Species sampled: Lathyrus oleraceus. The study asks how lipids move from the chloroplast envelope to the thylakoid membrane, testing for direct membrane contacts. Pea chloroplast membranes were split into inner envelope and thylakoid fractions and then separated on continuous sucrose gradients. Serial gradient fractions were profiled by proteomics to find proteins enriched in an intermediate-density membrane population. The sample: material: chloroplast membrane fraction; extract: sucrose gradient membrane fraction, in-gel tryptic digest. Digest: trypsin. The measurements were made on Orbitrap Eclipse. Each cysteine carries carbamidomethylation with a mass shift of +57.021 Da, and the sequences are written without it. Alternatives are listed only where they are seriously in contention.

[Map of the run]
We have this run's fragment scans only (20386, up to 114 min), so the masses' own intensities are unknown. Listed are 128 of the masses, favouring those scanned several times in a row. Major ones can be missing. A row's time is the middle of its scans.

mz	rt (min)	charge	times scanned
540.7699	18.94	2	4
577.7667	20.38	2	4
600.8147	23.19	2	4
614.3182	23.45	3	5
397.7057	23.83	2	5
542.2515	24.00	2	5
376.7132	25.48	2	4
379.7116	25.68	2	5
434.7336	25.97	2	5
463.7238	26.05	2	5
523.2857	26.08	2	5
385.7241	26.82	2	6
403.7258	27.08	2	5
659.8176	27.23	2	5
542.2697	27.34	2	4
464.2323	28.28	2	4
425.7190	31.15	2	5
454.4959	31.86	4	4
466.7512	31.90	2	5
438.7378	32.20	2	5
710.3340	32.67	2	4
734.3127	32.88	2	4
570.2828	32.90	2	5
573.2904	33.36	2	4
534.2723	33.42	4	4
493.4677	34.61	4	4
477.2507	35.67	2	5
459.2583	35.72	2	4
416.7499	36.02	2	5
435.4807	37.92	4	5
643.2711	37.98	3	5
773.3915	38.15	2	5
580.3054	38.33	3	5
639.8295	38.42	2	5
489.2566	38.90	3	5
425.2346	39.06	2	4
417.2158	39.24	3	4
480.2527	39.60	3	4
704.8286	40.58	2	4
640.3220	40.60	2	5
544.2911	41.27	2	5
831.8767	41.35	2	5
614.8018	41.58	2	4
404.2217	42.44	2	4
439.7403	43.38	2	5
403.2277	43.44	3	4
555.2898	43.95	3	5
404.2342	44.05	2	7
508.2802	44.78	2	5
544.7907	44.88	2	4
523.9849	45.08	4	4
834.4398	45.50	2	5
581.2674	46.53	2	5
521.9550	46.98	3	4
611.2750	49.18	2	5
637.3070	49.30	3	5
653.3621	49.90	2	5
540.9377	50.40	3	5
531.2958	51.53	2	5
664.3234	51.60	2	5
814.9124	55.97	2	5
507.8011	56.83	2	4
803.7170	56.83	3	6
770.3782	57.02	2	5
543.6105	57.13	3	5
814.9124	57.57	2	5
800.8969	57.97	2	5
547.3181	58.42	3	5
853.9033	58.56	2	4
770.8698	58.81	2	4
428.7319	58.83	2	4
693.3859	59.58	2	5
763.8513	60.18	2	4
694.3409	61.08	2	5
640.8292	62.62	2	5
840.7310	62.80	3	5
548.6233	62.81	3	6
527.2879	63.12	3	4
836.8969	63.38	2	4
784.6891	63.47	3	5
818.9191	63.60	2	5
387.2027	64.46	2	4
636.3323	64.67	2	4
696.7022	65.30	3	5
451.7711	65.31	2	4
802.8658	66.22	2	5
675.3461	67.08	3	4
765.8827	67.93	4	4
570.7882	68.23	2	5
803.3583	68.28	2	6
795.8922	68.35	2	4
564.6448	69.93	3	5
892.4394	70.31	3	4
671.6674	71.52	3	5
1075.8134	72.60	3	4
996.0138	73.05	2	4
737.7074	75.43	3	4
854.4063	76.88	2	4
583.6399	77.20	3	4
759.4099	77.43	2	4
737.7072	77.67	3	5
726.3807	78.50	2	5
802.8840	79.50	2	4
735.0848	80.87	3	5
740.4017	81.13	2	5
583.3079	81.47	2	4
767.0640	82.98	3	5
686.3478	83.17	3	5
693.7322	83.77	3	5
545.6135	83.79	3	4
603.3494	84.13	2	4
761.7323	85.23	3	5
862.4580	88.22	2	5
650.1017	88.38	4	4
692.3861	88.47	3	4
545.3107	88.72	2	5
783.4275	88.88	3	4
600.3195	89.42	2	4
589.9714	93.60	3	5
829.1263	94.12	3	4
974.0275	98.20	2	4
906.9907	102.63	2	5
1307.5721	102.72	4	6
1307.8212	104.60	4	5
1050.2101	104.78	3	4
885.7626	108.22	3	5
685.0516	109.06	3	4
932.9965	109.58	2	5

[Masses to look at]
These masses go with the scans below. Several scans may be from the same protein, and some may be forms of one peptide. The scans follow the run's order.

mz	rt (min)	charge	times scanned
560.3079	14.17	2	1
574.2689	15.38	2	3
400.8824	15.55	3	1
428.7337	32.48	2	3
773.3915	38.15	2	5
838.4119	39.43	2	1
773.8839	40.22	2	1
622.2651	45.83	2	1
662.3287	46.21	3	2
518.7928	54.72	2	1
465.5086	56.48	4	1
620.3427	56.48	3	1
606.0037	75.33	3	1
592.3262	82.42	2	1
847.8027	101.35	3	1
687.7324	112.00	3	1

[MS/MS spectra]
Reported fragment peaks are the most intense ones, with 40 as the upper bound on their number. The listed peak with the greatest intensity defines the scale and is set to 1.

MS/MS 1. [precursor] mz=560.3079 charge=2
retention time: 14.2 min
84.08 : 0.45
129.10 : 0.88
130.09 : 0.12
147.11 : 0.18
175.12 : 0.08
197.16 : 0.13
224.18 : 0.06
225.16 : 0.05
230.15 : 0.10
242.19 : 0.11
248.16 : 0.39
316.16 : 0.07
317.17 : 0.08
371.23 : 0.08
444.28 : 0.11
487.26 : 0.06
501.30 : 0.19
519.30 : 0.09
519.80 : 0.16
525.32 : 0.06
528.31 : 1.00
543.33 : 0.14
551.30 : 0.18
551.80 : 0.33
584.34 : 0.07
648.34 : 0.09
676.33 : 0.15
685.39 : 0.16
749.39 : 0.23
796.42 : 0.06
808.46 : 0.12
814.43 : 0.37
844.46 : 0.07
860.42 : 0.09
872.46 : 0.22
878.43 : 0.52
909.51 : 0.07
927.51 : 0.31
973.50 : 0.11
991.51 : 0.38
Possible sequences:
1) KLETM(ox)GPVTK (99%)
Source protein: Cytochrome P450-dit2 (KIW84_015703, A0A9D5H125)
Peak labels: 147.11 -> y1 | 248.16 -> y2 | 444.28 -> y4 | 501.30 -> y5 | 648.34 -> y6 | 749.39 -> y7 | 878.43 -> y8 | 991.51 -> y9 | 242.19 -> b2 | 371.23 -> b3 | 676.33 -> b6 | 872.46 -> b8 | 973.50 -> b9 | 487.26 -> b9^2 | 129.10 -> y1-H2O | 130.09 -> y1-NH3 | 230.15 -> y2-H2O | 584.34 -> y6-CH4SO | 316.16 -> y6-NH3^2 | 685.39 -> y7-CH4SO | 814.43 -> y8-CH4SO | 860.42 -> y8-H2O | 927.51 -> y9-CH4SO | 224.18 -> b2-H2O | 225.16 -> b2-NH3 | 808.46 -> b8-CH4SO | 909.51 -> b9-CH4SO | 844.46 -> a8 | 528.31 -> precursor-CH4SO^2 | 551.30 -> precursor-H2O^2 | 551.80 -> precursor-NH3^2 | 84.08 -> imm. K-NH3

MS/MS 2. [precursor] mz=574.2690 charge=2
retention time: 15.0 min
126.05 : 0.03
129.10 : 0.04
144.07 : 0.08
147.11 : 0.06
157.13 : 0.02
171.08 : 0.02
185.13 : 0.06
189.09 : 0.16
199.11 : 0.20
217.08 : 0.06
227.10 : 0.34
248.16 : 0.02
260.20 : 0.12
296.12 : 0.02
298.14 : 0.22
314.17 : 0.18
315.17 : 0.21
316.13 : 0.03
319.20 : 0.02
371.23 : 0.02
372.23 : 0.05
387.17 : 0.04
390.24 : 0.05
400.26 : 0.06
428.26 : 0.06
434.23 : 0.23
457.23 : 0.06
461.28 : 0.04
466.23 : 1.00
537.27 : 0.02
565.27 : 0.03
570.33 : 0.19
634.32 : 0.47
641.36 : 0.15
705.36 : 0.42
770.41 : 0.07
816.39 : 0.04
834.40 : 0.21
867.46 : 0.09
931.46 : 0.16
Possible sequences:
1) DTPEAPAM(ox)ATK (99%)
Source protein: Cytochrome P450-dit2 (KIW84_015703, A0A9D5H125)
Peak labels: 147.11 -> y1 | 248.16 -> y2 | 319.20 -> y3 | 466.23 -> y4 | 537.27 -> y5 | 634.32 -> y6 | 705.36 -> y7 | 834.40 -> y8 | 931.46 -> y9 | 217.08 -> b2 | 129.10 -> y1-H2O | 570.33 -> y6-CH4SO | 641.36 -> y7-CH4SO | 770.41 -> y8-CH4SO | 816.39 -> y8-H2O | 867.46 -> y9-CH4SO | 457.23 -> y9-H2O^2 | 296.12 -> b3-H2O | 189.09 -> a2 | 565.27 -> precursor-H2O^2 | 199.11 -> internal TP | 227.10 -> internal PE | 298.14 -> internal PEA | 316.13 -> internal PAM(ox) | 387.17 -> internal APAM(ox)

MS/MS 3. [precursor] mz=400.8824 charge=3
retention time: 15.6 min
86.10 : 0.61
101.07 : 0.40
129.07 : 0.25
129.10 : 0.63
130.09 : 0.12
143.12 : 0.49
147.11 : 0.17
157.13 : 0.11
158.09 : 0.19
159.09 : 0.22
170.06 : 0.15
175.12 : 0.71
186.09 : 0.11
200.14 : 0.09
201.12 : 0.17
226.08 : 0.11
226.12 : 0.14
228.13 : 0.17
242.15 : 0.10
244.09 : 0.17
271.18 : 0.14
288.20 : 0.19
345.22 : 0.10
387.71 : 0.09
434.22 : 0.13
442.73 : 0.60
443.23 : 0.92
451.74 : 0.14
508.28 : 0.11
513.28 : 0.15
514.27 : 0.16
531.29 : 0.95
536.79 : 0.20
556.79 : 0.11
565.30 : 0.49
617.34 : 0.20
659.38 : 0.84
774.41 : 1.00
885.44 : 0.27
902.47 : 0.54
Possible sequences:
1) AGGLQDKEGGIR (99%)
Source protein: NAD(P)-binding domain-containing protein (KIW84_034442, A0A9D4Y402)
Peak labels: 175.12 -> y1 | 288.20 -> y2 | 345.22 -> y3 | 531.29 -> y5 | 659.38 -> y6 | 774.41 -> y7 | 387.71 -> y7^2 | 902.47 -> y8 | 451.74 -> y8^2 | 508.28 -> y9^2 | 536.79 -> y10^2 | 565.30 -> y11^2 | 129.07 -> b2 | 186.09 -> b3 | 271.18 -> y2-NH3 | 513.28 -> y5-H2O | 514.27 -> y5-NH3 | 885.44 -> y8-NH3 | 442.73 -> y8-H2O^2 | 443.23 -> y8-NH3^2 | 556.79 -> y11-NH3^2 | 101.07 -> a2 | 228.13 -> internal GGL | 242.15 -> internal LQ | 244.09 -> internal QD | 86.10 -> imm. L/I

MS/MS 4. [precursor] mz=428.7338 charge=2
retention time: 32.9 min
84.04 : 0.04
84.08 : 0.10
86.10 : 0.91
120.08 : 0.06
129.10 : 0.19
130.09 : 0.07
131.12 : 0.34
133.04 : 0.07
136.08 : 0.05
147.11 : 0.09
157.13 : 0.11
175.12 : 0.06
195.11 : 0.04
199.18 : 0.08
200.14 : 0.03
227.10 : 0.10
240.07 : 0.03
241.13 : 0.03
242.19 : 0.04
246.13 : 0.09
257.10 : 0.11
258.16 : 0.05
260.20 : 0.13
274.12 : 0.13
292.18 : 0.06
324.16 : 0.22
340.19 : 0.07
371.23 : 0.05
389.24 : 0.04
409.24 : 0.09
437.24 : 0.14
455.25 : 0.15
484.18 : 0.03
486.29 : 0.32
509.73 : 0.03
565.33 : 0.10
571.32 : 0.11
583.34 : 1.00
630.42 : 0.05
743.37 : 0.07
Possible sequences:
1) ICPPEIK (50%)
2) LCPPEIK (50%)
Source protein: Cytochrome P450-dit2 (KIW84_015703, A0A9D5H125)
Peak labels for the leading candidate: 147.11 -> y1 | 260.20 -> y2 | 389.24 -> y3 | 486.29 -> y4 | 583.34 -> y5 | 292.18 -> y5^2 | 743.37 -> y6 | 274.12 -> b2 | 129.10 -> y1-H2O | 130.09 -> y1-NH3 | 242.19 -> y2-H2O | 371.23 -> y3-H2O | 565.33 -> y5-H2O | 246.13 -> a2 | 195.11 -> internal PP | 227.10 -> internal PE | 324.16 -> internal PPE | 340.19 -> internal PEI | 437.24 -> internal PPEI | 484.18 -> internal CPPE | 84.04 -> imm. E-H2O | 84.08 -> imm. K-NH3 | 86.10 -> imm. L/I | 133.04 -> imm. C(cam)

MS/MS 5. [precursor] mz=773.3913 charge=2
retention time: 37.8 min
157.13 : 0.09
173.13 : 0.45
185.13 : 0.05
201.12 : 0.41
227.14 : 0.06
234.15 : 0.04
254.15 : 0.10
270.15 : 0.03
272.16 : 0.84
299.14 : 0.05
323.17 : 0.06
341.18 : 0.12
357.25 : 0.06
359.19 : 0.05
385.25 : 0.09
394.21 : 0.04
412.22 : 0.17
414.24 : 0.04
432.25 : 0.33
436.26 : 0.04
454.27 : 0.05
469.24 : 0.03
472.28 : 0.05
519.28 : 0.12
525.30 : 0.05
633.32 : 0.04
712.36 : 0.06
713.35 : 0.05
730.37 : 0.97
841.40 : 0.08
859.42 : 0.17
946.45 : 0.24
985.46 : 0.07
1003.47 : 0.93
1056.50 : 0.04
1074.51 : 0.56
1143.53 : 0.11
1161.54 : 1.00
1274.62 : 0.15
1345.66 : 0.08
Possible sequences:
1) SLALSAGSEPNSPTSK (99%)
Source protein: Cytochrome P450-dit2 (KIW84_015703, A0A9D5H125)
Peak labels: 234.15 -> y2 | 432.25 -> y4 | 519.28 -> y5 | 633.32 -> y6 | 730.37 -> y7 | 859.42 -> y8 | 946.45 -> y9 | 1003.47 -> y10 | 1074.51 -> y11 | 1161.54 -> y12 | 1274.62 -> y13 | 1345.66 -> y14 | 201.12 -> b2 | 272.16 -> b3 | 385.25 -> b4 | 472.28 -> b5 | 414.24 -> y4-H2O | 712.36 -> y7-H2O | 713.35 -> y7-NH3 | 841.40 -> y8-H2O | 985.46 -> y10-H2O | 1056.50 -> y11-H2O | 1143.53 -> y12-H2O | 254.15 -> b3-H2O | 454.27 -> b5-H2O | 525.30 -> b6-H2O | 173.13 -> a2 | 357.25 -> a4 | 157.13 -> internal LA-CO | 185.13 -> internal LA | 299.14 -> internal PNS

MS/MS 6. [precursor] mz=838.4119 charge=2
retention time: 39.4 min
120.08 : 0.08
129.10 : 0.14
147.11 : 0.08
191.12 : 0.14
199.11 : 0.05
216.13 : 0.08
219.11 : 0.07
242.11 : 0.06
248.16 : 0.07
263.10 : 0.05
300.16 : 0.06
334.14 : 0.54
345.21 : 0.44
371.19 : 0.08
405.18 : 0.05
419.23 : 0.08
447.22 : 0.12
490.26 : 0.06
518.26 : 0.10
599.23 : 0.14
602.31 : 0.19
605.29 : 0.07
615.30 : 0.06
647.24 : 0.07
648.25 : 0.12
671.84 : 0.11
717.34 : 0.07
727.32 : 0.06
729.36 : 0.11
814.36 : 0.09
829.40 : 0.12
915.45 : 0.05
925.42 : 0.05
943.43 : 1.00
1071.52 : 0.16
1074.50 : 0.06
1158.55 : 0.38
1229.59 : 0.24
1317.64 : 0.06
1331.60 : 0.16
Possible sequences:
1) AFDLASKPEDAGEPTK (99%)
Source protein: a variant or close relative of NAD(P)-binding domain-containing protein (KIW84_034442, A0A9D4Y402)
Peak labels: 147.11 -> y1 | 248.16 -> y2 | 345.21 -> y3 | 602.31 -> y6 | 717.34 -> y7 | 943.43 -> y9 | 1071.52 -> y10 | 1158.55 -> y11 | 1229.59 -> y12 | 615.30 -> y12^2 | 671.84 -> y13^2 | 729.36 -> y14^2 | 219.11 -> b2 | 334.14 -> b3 | 447.22 -> b4 | 518.26 -> b5 | 605.29 -> b6 | 1074.50 -> b10 | 1331.60 -> b13 | 129.10 -> y1-H2O | 925.42 -> y9-H2O | 191.12 -> a2 | 419.23 -> a4 | 490.26 -> a5 | 829.40 -> precursor-H2O^2 | 199.11 -> internal PT | 216.13 -> internal SK | 263.10 -> internal FD | 300.16 -> internal DLA | 599.23 -> internal PEDAGE | 120.08 -> imm. F

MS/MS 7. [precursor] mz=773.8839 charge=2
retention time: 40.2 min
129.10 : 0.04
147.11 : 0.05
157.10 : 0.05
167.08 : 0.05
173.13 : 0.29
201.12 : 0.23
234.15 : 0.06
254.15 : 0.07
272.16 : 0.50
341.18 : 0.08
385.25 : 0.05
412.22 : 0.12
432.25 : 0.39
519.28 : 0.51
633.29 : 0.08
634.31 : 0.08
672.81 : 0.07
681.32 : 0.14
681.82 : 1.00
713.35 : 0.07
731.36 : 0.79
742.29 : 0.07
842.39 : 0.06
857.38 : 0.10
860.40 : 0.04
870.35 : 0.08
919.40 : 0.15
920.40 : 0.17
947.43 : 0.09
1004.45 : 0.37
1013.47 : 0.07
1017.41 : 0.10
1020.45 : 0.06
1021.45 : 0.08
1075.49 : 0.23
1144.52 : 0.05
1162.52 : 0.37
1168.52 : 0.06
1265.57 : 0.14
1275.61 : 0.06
Against scan 5, this peptide measures about 0.99 Da heavier. Shared peaks include scan 5's b2, b3, b4, y2, y4 and y5. Moved by the same mass: scan 5's y6 to 634.31, y7 to 731.36, y8 to 860.40, y9 to 947.43, y10 to 1004.45.
Possible sequences:
1) SLALSAGSEPN(deam)SPTSK (99%)
Source protein: Cytochrome P450-dit2 (KIW84_015703, A0A9D5H125)
Peak labels: 147.11 -> y1 | 234.15 -> y2 | 432.25 -> y4 | 519.28 -> y5 | 634.31 -> y6 | 731.36 -> y7 | 860.40 -> y8 | 947.43 -> y9 | 1004.45 -> y10 | 1075.49 -> y11 | 1162.52 -> y12 | 1275.61 -> y13 | 201.12 -> b2 | 272.16 -> b3 | 385.25 -> b4 | 129.10 -> y1-H2O | 713.35 -> y7-H2O | 842.39 -> y8-H2O | 1144.52 -> y12-H2O | 254.15 -> b3-H2O | 173.13 -> a2

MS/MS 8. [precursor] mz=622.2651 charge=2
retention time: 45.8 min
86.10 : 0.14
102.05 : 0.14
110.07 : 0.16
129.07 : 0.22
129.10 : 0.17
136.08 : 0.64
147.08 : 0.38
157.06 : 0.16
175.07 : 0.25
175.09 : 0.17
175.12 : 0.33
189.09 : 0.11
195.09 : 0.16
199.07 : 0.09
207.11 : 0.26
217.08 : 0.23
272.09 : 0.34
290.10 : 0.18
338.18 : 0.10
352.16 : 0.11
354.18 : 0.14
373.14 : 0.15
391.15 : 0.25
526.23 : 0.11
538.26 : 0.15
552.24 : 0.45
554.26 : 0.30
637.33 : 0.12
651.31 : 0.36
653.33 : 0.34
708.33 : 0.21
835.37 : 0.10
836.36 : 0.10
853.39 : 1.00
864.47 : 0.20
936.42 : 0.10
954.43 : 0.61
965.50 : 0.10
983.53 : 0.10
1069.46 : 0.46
Possible sequences: no reliable match

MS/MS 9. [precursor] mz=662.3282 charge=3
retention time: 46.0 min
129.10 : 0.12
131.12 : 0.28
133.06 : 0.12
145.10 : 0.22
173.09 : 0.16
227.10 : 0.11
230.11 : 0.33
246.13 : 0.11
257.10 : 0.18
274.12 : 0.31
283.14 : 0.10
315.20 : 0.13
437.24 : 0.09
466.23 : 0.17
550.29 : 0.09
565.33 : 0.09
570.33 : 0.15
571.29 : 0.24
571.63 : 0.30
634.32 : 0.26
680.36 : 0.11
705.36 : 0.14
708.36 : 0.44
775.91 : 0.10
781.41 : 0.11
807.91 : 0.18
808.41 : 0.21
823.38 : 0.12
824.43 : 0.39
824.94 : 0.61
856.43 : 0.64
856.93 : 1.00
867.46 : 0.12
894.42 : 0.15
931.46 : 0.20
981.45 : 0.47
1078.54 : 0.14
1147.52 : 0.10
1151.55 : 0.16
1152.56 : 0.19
Possible sequences:
1) ICPPEIKDTPEAPAM(ox)ATK (45%)
2) LCPPEIKDTPEAPAM(ox)ATK (45%)
Source protein: Cytochrome P450-dit2 (KIW84_015703, A0A9D5H125)
Peak labels for the leading candidate: 466.23 -> y4 | 634.32 -> y6 | 705.36 -> y7 | 931.46 -> y9 | 1147.52 -> y11 | 807.91 -> y15^2 | 856.43 -> y16^2 | 571.29 -> y16^3 | 274.12 -> b2 | 129.10 -> y1-H2O | 570.33 -> y6-CH4SO | 867.46 -> y9-CH4SO | 775.91 -> y15-CH4SO^2 | 246.13 -> a2 | 437.24 -> internal PPEI | 680.36 -> internal PPEIKD | 571.63 -> y16^3 iso1 | 808.41 -> y15^2 iso1 | 856.93 -> y16^2 iso1

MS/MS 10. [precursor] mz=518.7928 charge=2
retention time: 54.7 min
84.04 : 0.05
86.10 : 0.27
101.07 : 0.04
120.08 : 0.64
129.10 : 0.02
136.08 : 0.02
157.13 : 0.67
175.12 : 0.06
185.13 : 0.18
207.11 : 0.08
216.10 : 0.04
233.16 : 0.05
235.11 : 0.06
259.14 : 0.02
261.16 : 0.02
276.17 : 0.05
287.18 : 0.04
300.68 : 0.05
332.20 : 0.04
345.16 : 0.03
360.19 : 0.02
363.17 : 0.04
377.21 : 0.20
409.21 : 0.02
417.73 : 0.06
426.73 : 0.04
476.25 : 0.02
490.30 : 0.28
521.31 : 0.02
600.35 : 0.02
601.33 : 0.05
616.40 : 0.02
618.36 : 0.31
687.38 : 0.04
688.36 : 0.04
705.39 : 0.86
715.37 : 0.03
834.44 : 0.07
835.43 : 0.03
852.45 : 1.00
Possible sequences:
1) ALFSQITTR (99%)
Source protein: NAD(P)-binding domain-containing protein (KIW84_034442, A0A9D4Y402)
Peak labels: 175.12 -> y1 | 276.17 -> y2 | 377.21 -> y3 | 490.30 -> y4 | 618.36 -> y5 | 705.39 -> y6 | 852.45 -> y7 | 426.73 -> y7^2 | 185.13 -> b2 | 332.20 -> b3 | 259.14 -> y2-NH3 | 360.19 -> y3-NH3 | 600.35 -> y5-H2O | 601.33 -> y5-NH3 | 300.68 -> y5-H2O^2 | 687.38 -> y6-H2O | 688.36 -> y6-NH3 | 834.44 -> y7-H2O | 835.43 -> y7-NH3 | 417.73 -> y7-H2O^2 | 157.13 -> a2 | 207.11 -> internal FS-CO | 216.10 -> internal SQ | 233.16 -> internal LF-CO | 235.11 -> internal FS | 261.16 -> internal LF | 345.16 -> internal FSQ-H2O | 363.17 -> internal FSQ | 476.25 -> internal LFSQ | 84.04 -> imm. Q-NH3 | 86.10 -> imm. L/I | 101.07 -> imm. Q | 120.08 -> imm. F

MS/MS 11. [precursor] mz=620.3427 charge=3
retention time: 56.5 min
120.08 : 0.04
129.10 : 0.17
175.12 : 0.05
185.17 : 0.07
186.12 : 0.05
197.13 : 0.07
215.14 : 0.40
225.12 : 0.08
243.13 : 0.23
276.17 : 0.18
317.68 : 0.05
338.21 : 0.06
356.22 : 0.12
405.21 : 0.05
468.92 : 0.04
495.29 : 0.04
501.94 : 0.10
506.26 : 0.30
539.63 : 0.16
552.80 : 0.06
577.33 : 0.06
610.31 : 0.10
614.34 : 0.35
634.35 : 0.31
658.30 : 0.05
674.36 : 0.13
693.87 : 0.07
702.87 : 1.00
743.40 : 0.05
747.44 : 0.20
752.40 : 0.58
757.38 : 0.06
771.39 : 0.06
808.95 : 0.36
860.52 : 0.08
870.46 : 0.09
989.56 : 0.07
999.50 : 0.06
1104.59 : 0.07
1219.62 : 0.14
Possible sequences:
1) ELLVGKDDELLKTETR (99%)
Source protein: NAD(P)-binding domain-containing protein (KIW84_034442, A0A9D4Y402)
Peak labels: 175.12 -> y1 | 276.17 -> y2 | 405.21 -> y3 | 506.26 -> y4 | 634.35 -> y5 | 317.68 -> y5^2 | 747.44 -> y6 | 860.52 -> y7 | 989.56 -> y8 | 495.29 -> y8^2 | 1104.59 -> y9 | 552.80 -> y9^2 | 1219.62 -> y10 | 610.31 -> y10^2 | 674.36 -> y11^2 | 702.87 -> y12^2 | 752.40 -> y13^2 | 501.94 -> y13^3 | 808.95 -> y14^2 | 539.63 -> y14^3 | 577.33 -> y15^3 | 243.13 -> b2 | 356.22 -> b3 | 870.46 -> b8 | 999.50 -> b9 | 693.87 -> y12-H2O^2 | 743.40 -> y13-H2O^2 | 225.12 -> b2-H2O | 338.21 -> b3-H2O | 215.14 -> a2 | 614.34 -> precursor-H2O^3 | 186.12 -> internal GK

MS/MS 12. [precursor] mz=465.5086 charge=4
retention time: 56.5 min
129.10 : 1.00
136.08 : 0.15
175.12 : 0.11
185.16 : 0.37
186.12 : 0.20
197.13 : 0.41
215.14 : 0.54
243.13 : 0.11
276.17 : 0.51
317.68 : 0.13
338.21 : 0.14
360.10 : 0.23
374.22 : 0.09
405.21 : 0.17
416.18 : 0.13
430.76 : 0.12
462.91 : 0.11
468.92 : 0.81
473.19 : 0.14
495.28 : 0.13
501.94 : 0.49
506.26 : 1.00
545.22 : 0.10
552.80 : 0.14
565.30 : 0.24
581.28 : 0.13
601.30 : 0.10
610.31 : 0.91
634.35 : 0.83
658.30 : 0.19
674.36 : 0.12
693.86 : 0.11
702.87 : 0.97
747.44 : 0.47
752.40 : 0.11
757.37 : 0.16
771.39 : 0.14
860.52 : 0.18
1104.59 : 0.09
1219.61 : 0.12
Same neutral mass as scan 11, at another charge and at about the same time. Recurring here: that scan's y9, y9^2, y10, y10^2, y11^2, y12^2, y13^2 and y13^3.
Possible sequences:
1) ELLVGKDDELLKTETR (99%)
Source protein: NAD(P)-binding domain-containing protein (KIW84_034442, A0A9D4Y402)
Peak labels: 175.12 -> y1 | 276.17 -> y2 | 405.21 -> y3 | 506.26 -> y4 | 634.35 -> y5 | 317.68 -> y5^2 | 747.44 -> y6 | 374.22 -> y6^2 | 860.52 -> y7 | 430.76 -> y7^2 | 495.28 -> y8^2 | 1104.59 -> y9 | 552.80 -> y9^2 | 1219.61 -> y10 | 610.31 -> y10^2 | 674.36 -> y11^2 | 702.87 -> y12^2 | 468.92 -> y12^3 | 752.40 -> y13^2 | 501.94 -> y13^3 | 243.13 -> b2 | 601.30 -> y10-H2O^2 | 693.86 -> y12-H2O^2 | 338.21 -> b3-H2O | 215.14 -> a2 | 186.12 -> internal GK | 360.10 -> internal DDE | 416.18 -> internal GKDD | 473.19 -> internal DDEL

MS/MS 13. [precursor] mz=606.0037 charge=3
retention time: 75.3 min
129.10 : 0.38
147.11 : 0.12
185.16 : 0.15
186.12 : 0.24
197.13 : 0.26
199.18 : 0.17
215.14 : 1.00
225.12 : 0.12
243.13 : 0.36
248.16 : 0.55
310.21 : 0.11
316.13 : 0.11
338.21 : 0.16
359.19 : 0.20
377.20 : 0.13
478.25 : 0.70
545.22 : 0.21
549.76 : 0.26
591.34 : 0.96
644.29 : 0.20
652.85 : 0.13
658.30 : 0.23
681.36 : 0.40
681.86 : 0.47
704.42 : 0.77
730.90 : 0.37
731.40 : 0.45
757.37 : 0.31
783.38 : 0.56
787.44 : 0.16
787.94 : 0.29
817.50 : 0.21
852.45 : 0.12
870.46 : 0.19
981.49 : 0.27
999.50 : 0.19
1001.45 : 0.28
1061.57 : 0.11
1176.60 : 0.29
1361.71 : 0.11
Possible sequences:
1) ELIVGKDDELLLTETK (99%)
Source protein: a variant or close relative of NAD(P)-binding domain-containing protein (KIW84_034442, A0A9D4Y402)
Peak labels: 147.11 -> y1 | 248.16 -> y2 | 377.20 -> y3 | 478.25 -> y4 | 591.34 -> y5 | 704.42 -> y6 | 817.50 -> y7 | 1061.57 -> y9 | 1176.60 -> y10 | 652.85 -> y11^2 | 1361.71 -> y12 | 681.36 -> y12^2 | 730.90 -> y13^2 | 787.44 -> y14^2 | 243.13 -> b2 | 870.46 -> b8 | 999.50 -> b9 | 129.10 -> y1-H2O | 359.19 -> y3-H2O | 225.12 -> b2-H2O | 338.21 -> b3-H2O | 852.45 -> b8-H2O | 981.49 -> b9-H2O | 215.14 -> a2 | 186.12 -> internal GK | 681.86 -> y12^2 iso1 | 731.40 -> y13^2 iso1 | 787.94 -> y14^2 iso1

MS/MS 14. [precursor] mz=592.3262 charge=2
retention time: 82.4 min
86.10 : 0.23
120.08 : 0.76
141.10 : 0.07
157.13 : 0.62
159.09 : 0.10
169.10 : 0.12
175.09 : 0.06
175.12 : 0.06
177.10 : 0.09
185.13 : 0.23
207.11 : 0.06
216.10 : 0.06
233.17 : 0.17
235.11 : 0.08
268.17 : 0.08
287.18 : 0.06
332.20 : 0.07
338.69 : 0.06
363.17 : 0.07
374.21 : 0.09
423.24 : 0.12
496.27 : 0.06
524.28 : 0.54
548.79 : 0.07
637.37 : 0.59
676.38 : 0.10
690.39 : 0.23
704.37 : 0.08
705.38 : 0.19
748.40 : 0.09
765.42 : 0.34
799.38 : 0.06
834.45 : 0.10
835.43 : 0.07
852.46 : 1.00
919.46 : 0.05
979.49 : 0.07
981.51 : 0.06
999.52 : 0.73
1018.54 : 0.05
Against scan 10, this peptide measures about 147.07 Da heavier. Shared peaks include that scan's b2 and b3. Shifted by that mass: that scan's y2 to 423.24 (y3 here), y3 to 524.28 (y4 here), y4 to 637.37 (y5 here), y5 to 765.42 (y6 here), y6 to 852.46 (y7 here).
Possible sequences:
1) ALFSQITTRF (99%)
Source protein: NAD(P)-binding domain-containing protein (KIW84_034442, A0A9D4Y402)
Peak labels: 423.24 -> y3 | 524.28 -> y4 | 637.37 -> y5 | 765.42 -> y6 | 852.46 -> y7 | 999.52 -> y8 | 185.13 -> b2 | 332.20 -> b3 | 748.40 -> y6-NH3 | 374.21 -> y6-H2O^2 | 834.45 -> y7-H2O | 835.43 -> y7-NH3 | 981.51 -> y8-H2O | 157.13 -> a2 | 207.11 -> internal FS-CO | 216.10 -> internal SQ | 235.11 -> internal FS | 363.17 -> internal FSQ | 86.10 -> imm. L/I | 120.08 -> imm. F

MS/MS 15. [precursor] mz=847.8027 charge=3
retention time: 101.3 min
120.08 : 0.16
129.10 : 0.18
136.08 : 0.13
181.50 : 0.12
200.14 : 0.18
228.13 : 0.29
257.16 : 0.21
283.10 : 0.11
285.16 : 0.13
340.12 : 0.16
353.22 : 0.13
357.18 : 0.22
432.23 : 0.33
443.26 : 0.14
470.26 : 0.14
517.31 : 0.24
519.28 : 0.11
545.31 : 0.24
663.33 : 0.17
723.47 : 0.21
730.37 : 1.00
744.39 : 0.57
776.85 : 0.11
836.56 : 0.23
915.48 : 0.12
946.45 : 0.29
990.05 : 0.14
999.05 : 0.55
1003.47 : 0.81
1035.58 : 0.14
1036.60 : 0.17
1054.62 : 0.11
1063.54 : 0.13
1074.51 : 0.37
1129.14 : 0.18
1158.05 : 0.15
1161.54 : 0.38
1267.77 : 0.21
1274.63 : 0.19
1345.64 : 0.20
Compared with scan 5, this peptide measures about 995.62 Da heavier. Shared peaks include that scan's y5, y7, y9, y10, y11, y12, y13 and y14. Moved by the same mass: scan 5's b3 to 1267.77 (b13 here).
Possible sequences:
1) AGGVFLPIIKSLALSAGSEPNSPTSK (90%)
Source protein: Cytochrome P450-dit2 (KIW84_015703, A0A9D5H125)
Peak labels: 519.28 -> y5 | 730.37 -> y7 | 946.45 -> y9 | 1003.47 -> y10 | 1074.51 -> y11 | 1161.54 -> y12 | 1274.63 -> y13 | 1345.64 -> y14 | 999.05 -> y20^2 | 1129.14 -> y22^2 | 285.16 -> b4 | 545.31 -> b6 | 1267.77 -> b13 | 129.10 -> y1-H2O | 357.18 -> y7-NH3^2 | 990.05 -> y20-H2O^2 | 257.16 -> a4 | 517.31 -> a6 | 120.08 -> imm. F

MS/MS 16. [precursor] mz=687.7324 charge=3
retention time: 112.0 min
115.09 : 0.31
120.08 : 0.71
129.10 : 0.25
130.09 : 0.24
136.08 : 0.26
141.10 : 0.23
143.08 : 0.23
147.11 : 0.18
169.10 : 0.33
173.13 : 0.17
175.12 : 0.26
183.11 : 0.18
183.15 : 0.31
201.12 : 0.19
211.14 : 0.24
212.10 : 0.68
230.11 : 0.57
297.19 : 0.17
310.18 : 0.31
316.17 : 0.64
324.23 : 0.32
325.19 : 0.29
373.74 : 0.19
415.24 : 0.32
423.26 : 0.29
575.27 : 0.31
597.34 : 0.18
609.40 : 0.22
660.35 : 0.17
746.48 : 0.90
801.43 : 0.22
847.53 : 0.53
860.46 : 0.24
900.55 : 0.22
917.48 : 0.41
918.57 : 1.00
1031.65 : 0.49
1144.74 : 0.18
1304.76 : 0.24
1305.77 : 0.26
Possible sequences:
1) AASLPAFVCLLATPLILYK (99%)
Source protein: Cytochrome P450-dit2 (KIW84_015703, A0A9D5H125)
Peak labels: 147.11 -> y1 | 310.18 -> y2 | 423.26 -> y3 | 746.48 -> y6 | 373.74 -> y6^2 | 847.53 -> y7 | 918.57 -> y8 | 1031.65 -> y9 | 1144.74 -> y10 | 1304.76 -> y11 | 143.08 -> b2 | 230.11 -> b3 | 129.10 -> y1-H2O | 130.09 -> y1-NH3 | 900.55 -> y8-H2O | 212.10 -> b3-H2O | 325.19 -> b4-H2O | 115.09 -> a2 | 141.10 -> internal PA-CO | 169.10 -> internal PA | 173.13 -> internal SL-CO | 183.11 -> internal SL-H2O | 183.15 -> internal LP-CO | 201.12 -> internal SL | 211.14 -> internal LP | 316.17 -> internal PAF | 324.23 -> internal PLI | 415.24 -> internal PAFV | 120.08 -> imm. F | 136.08 -> imm. Y | 1305.77 -> y11 iso1

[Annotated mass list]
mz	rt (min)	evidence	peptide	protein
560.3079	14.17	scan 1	KLETM(ox)GPVTK	Cytochrome P450-dit2 (A0A9D5H125)
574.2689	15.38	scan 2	DTPEAPAM(ox)ATK	Cytochrome P450-dit2 (A0A9D5H125)
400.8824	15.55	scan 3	AGGLQDKEGGIR	NAD(P)-binding domain-containing protein (A0A9D4Y402)
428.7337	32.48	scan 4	ICPPEIK (I or L uncertain)	Cytochrome P450-dit2 (A0A9D5H125)
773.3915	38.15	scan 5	SLALSAGSEPNSPTSK	Cytochrome P450-dit2 (A0A9D5H125)
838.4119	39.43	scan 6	AFDLASKPEDAGEPTK	a variant or close relative of NAD(P)-binding domain-containing protein (A0A9D4Y402)
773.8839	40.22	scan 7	SLALSAGSEPN(deam)SPTSK	Cytochrome P450-dit2 (A0A9D5H125)
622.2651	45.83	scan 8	unassigned	-
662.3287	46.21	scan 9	ICPPEIKDTPEAPAM(ox)ATK (I or L uncertain)	Cytochrome P450-dit2 (A0A9D5H125)
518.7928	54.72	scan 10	ALFSQITTR	NAD(P)-binding domain-containing protein (A0A9D4Y402)
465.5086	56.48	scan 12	ELLVGKDDELLKTETR	NAD(P)-binding domain-containing protein (A0A9D4Y402)
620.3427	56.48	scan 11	ELLVGKDDELLKTETR	NAD(P)-binding domain-containing protein (A0A9D4Y402)
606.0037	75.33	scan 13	ELIVGKDDELLLTETK	a variant or close relative of NAD(P)-binding domain-containing protein (A0A9D4Y402)
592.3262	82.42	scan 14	ALFSQITTRF	NAD(P)-binding domain-containing protein (A0A9D4Y402)
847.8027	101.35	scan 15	AGGVFLPIIKSLALSAGSEPNSPTSK	Cytochrome P450-dit2 (A0A9D5H125)
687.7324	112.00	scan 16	AASLPAFVCLLATPLILYK	Cytochrome P450-dit2 (A0A9D5H125)

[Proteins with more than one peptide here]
- Scans 1, 2, 4, 5, 7, 9, 15 and 16: 7 peptides of Cytochrome P450-dit2 (KIW84_015703, A0A9D5H125). These scans cover residues 233-258 and 310-356 of its 562 residues.
- Scans 3, 6, 10, 11, 12, 13 and 14: 6 peptides of NAD(P)-binding domain-containing protein (KIW84_034442, A0A9D4Y402) or of its close relatives.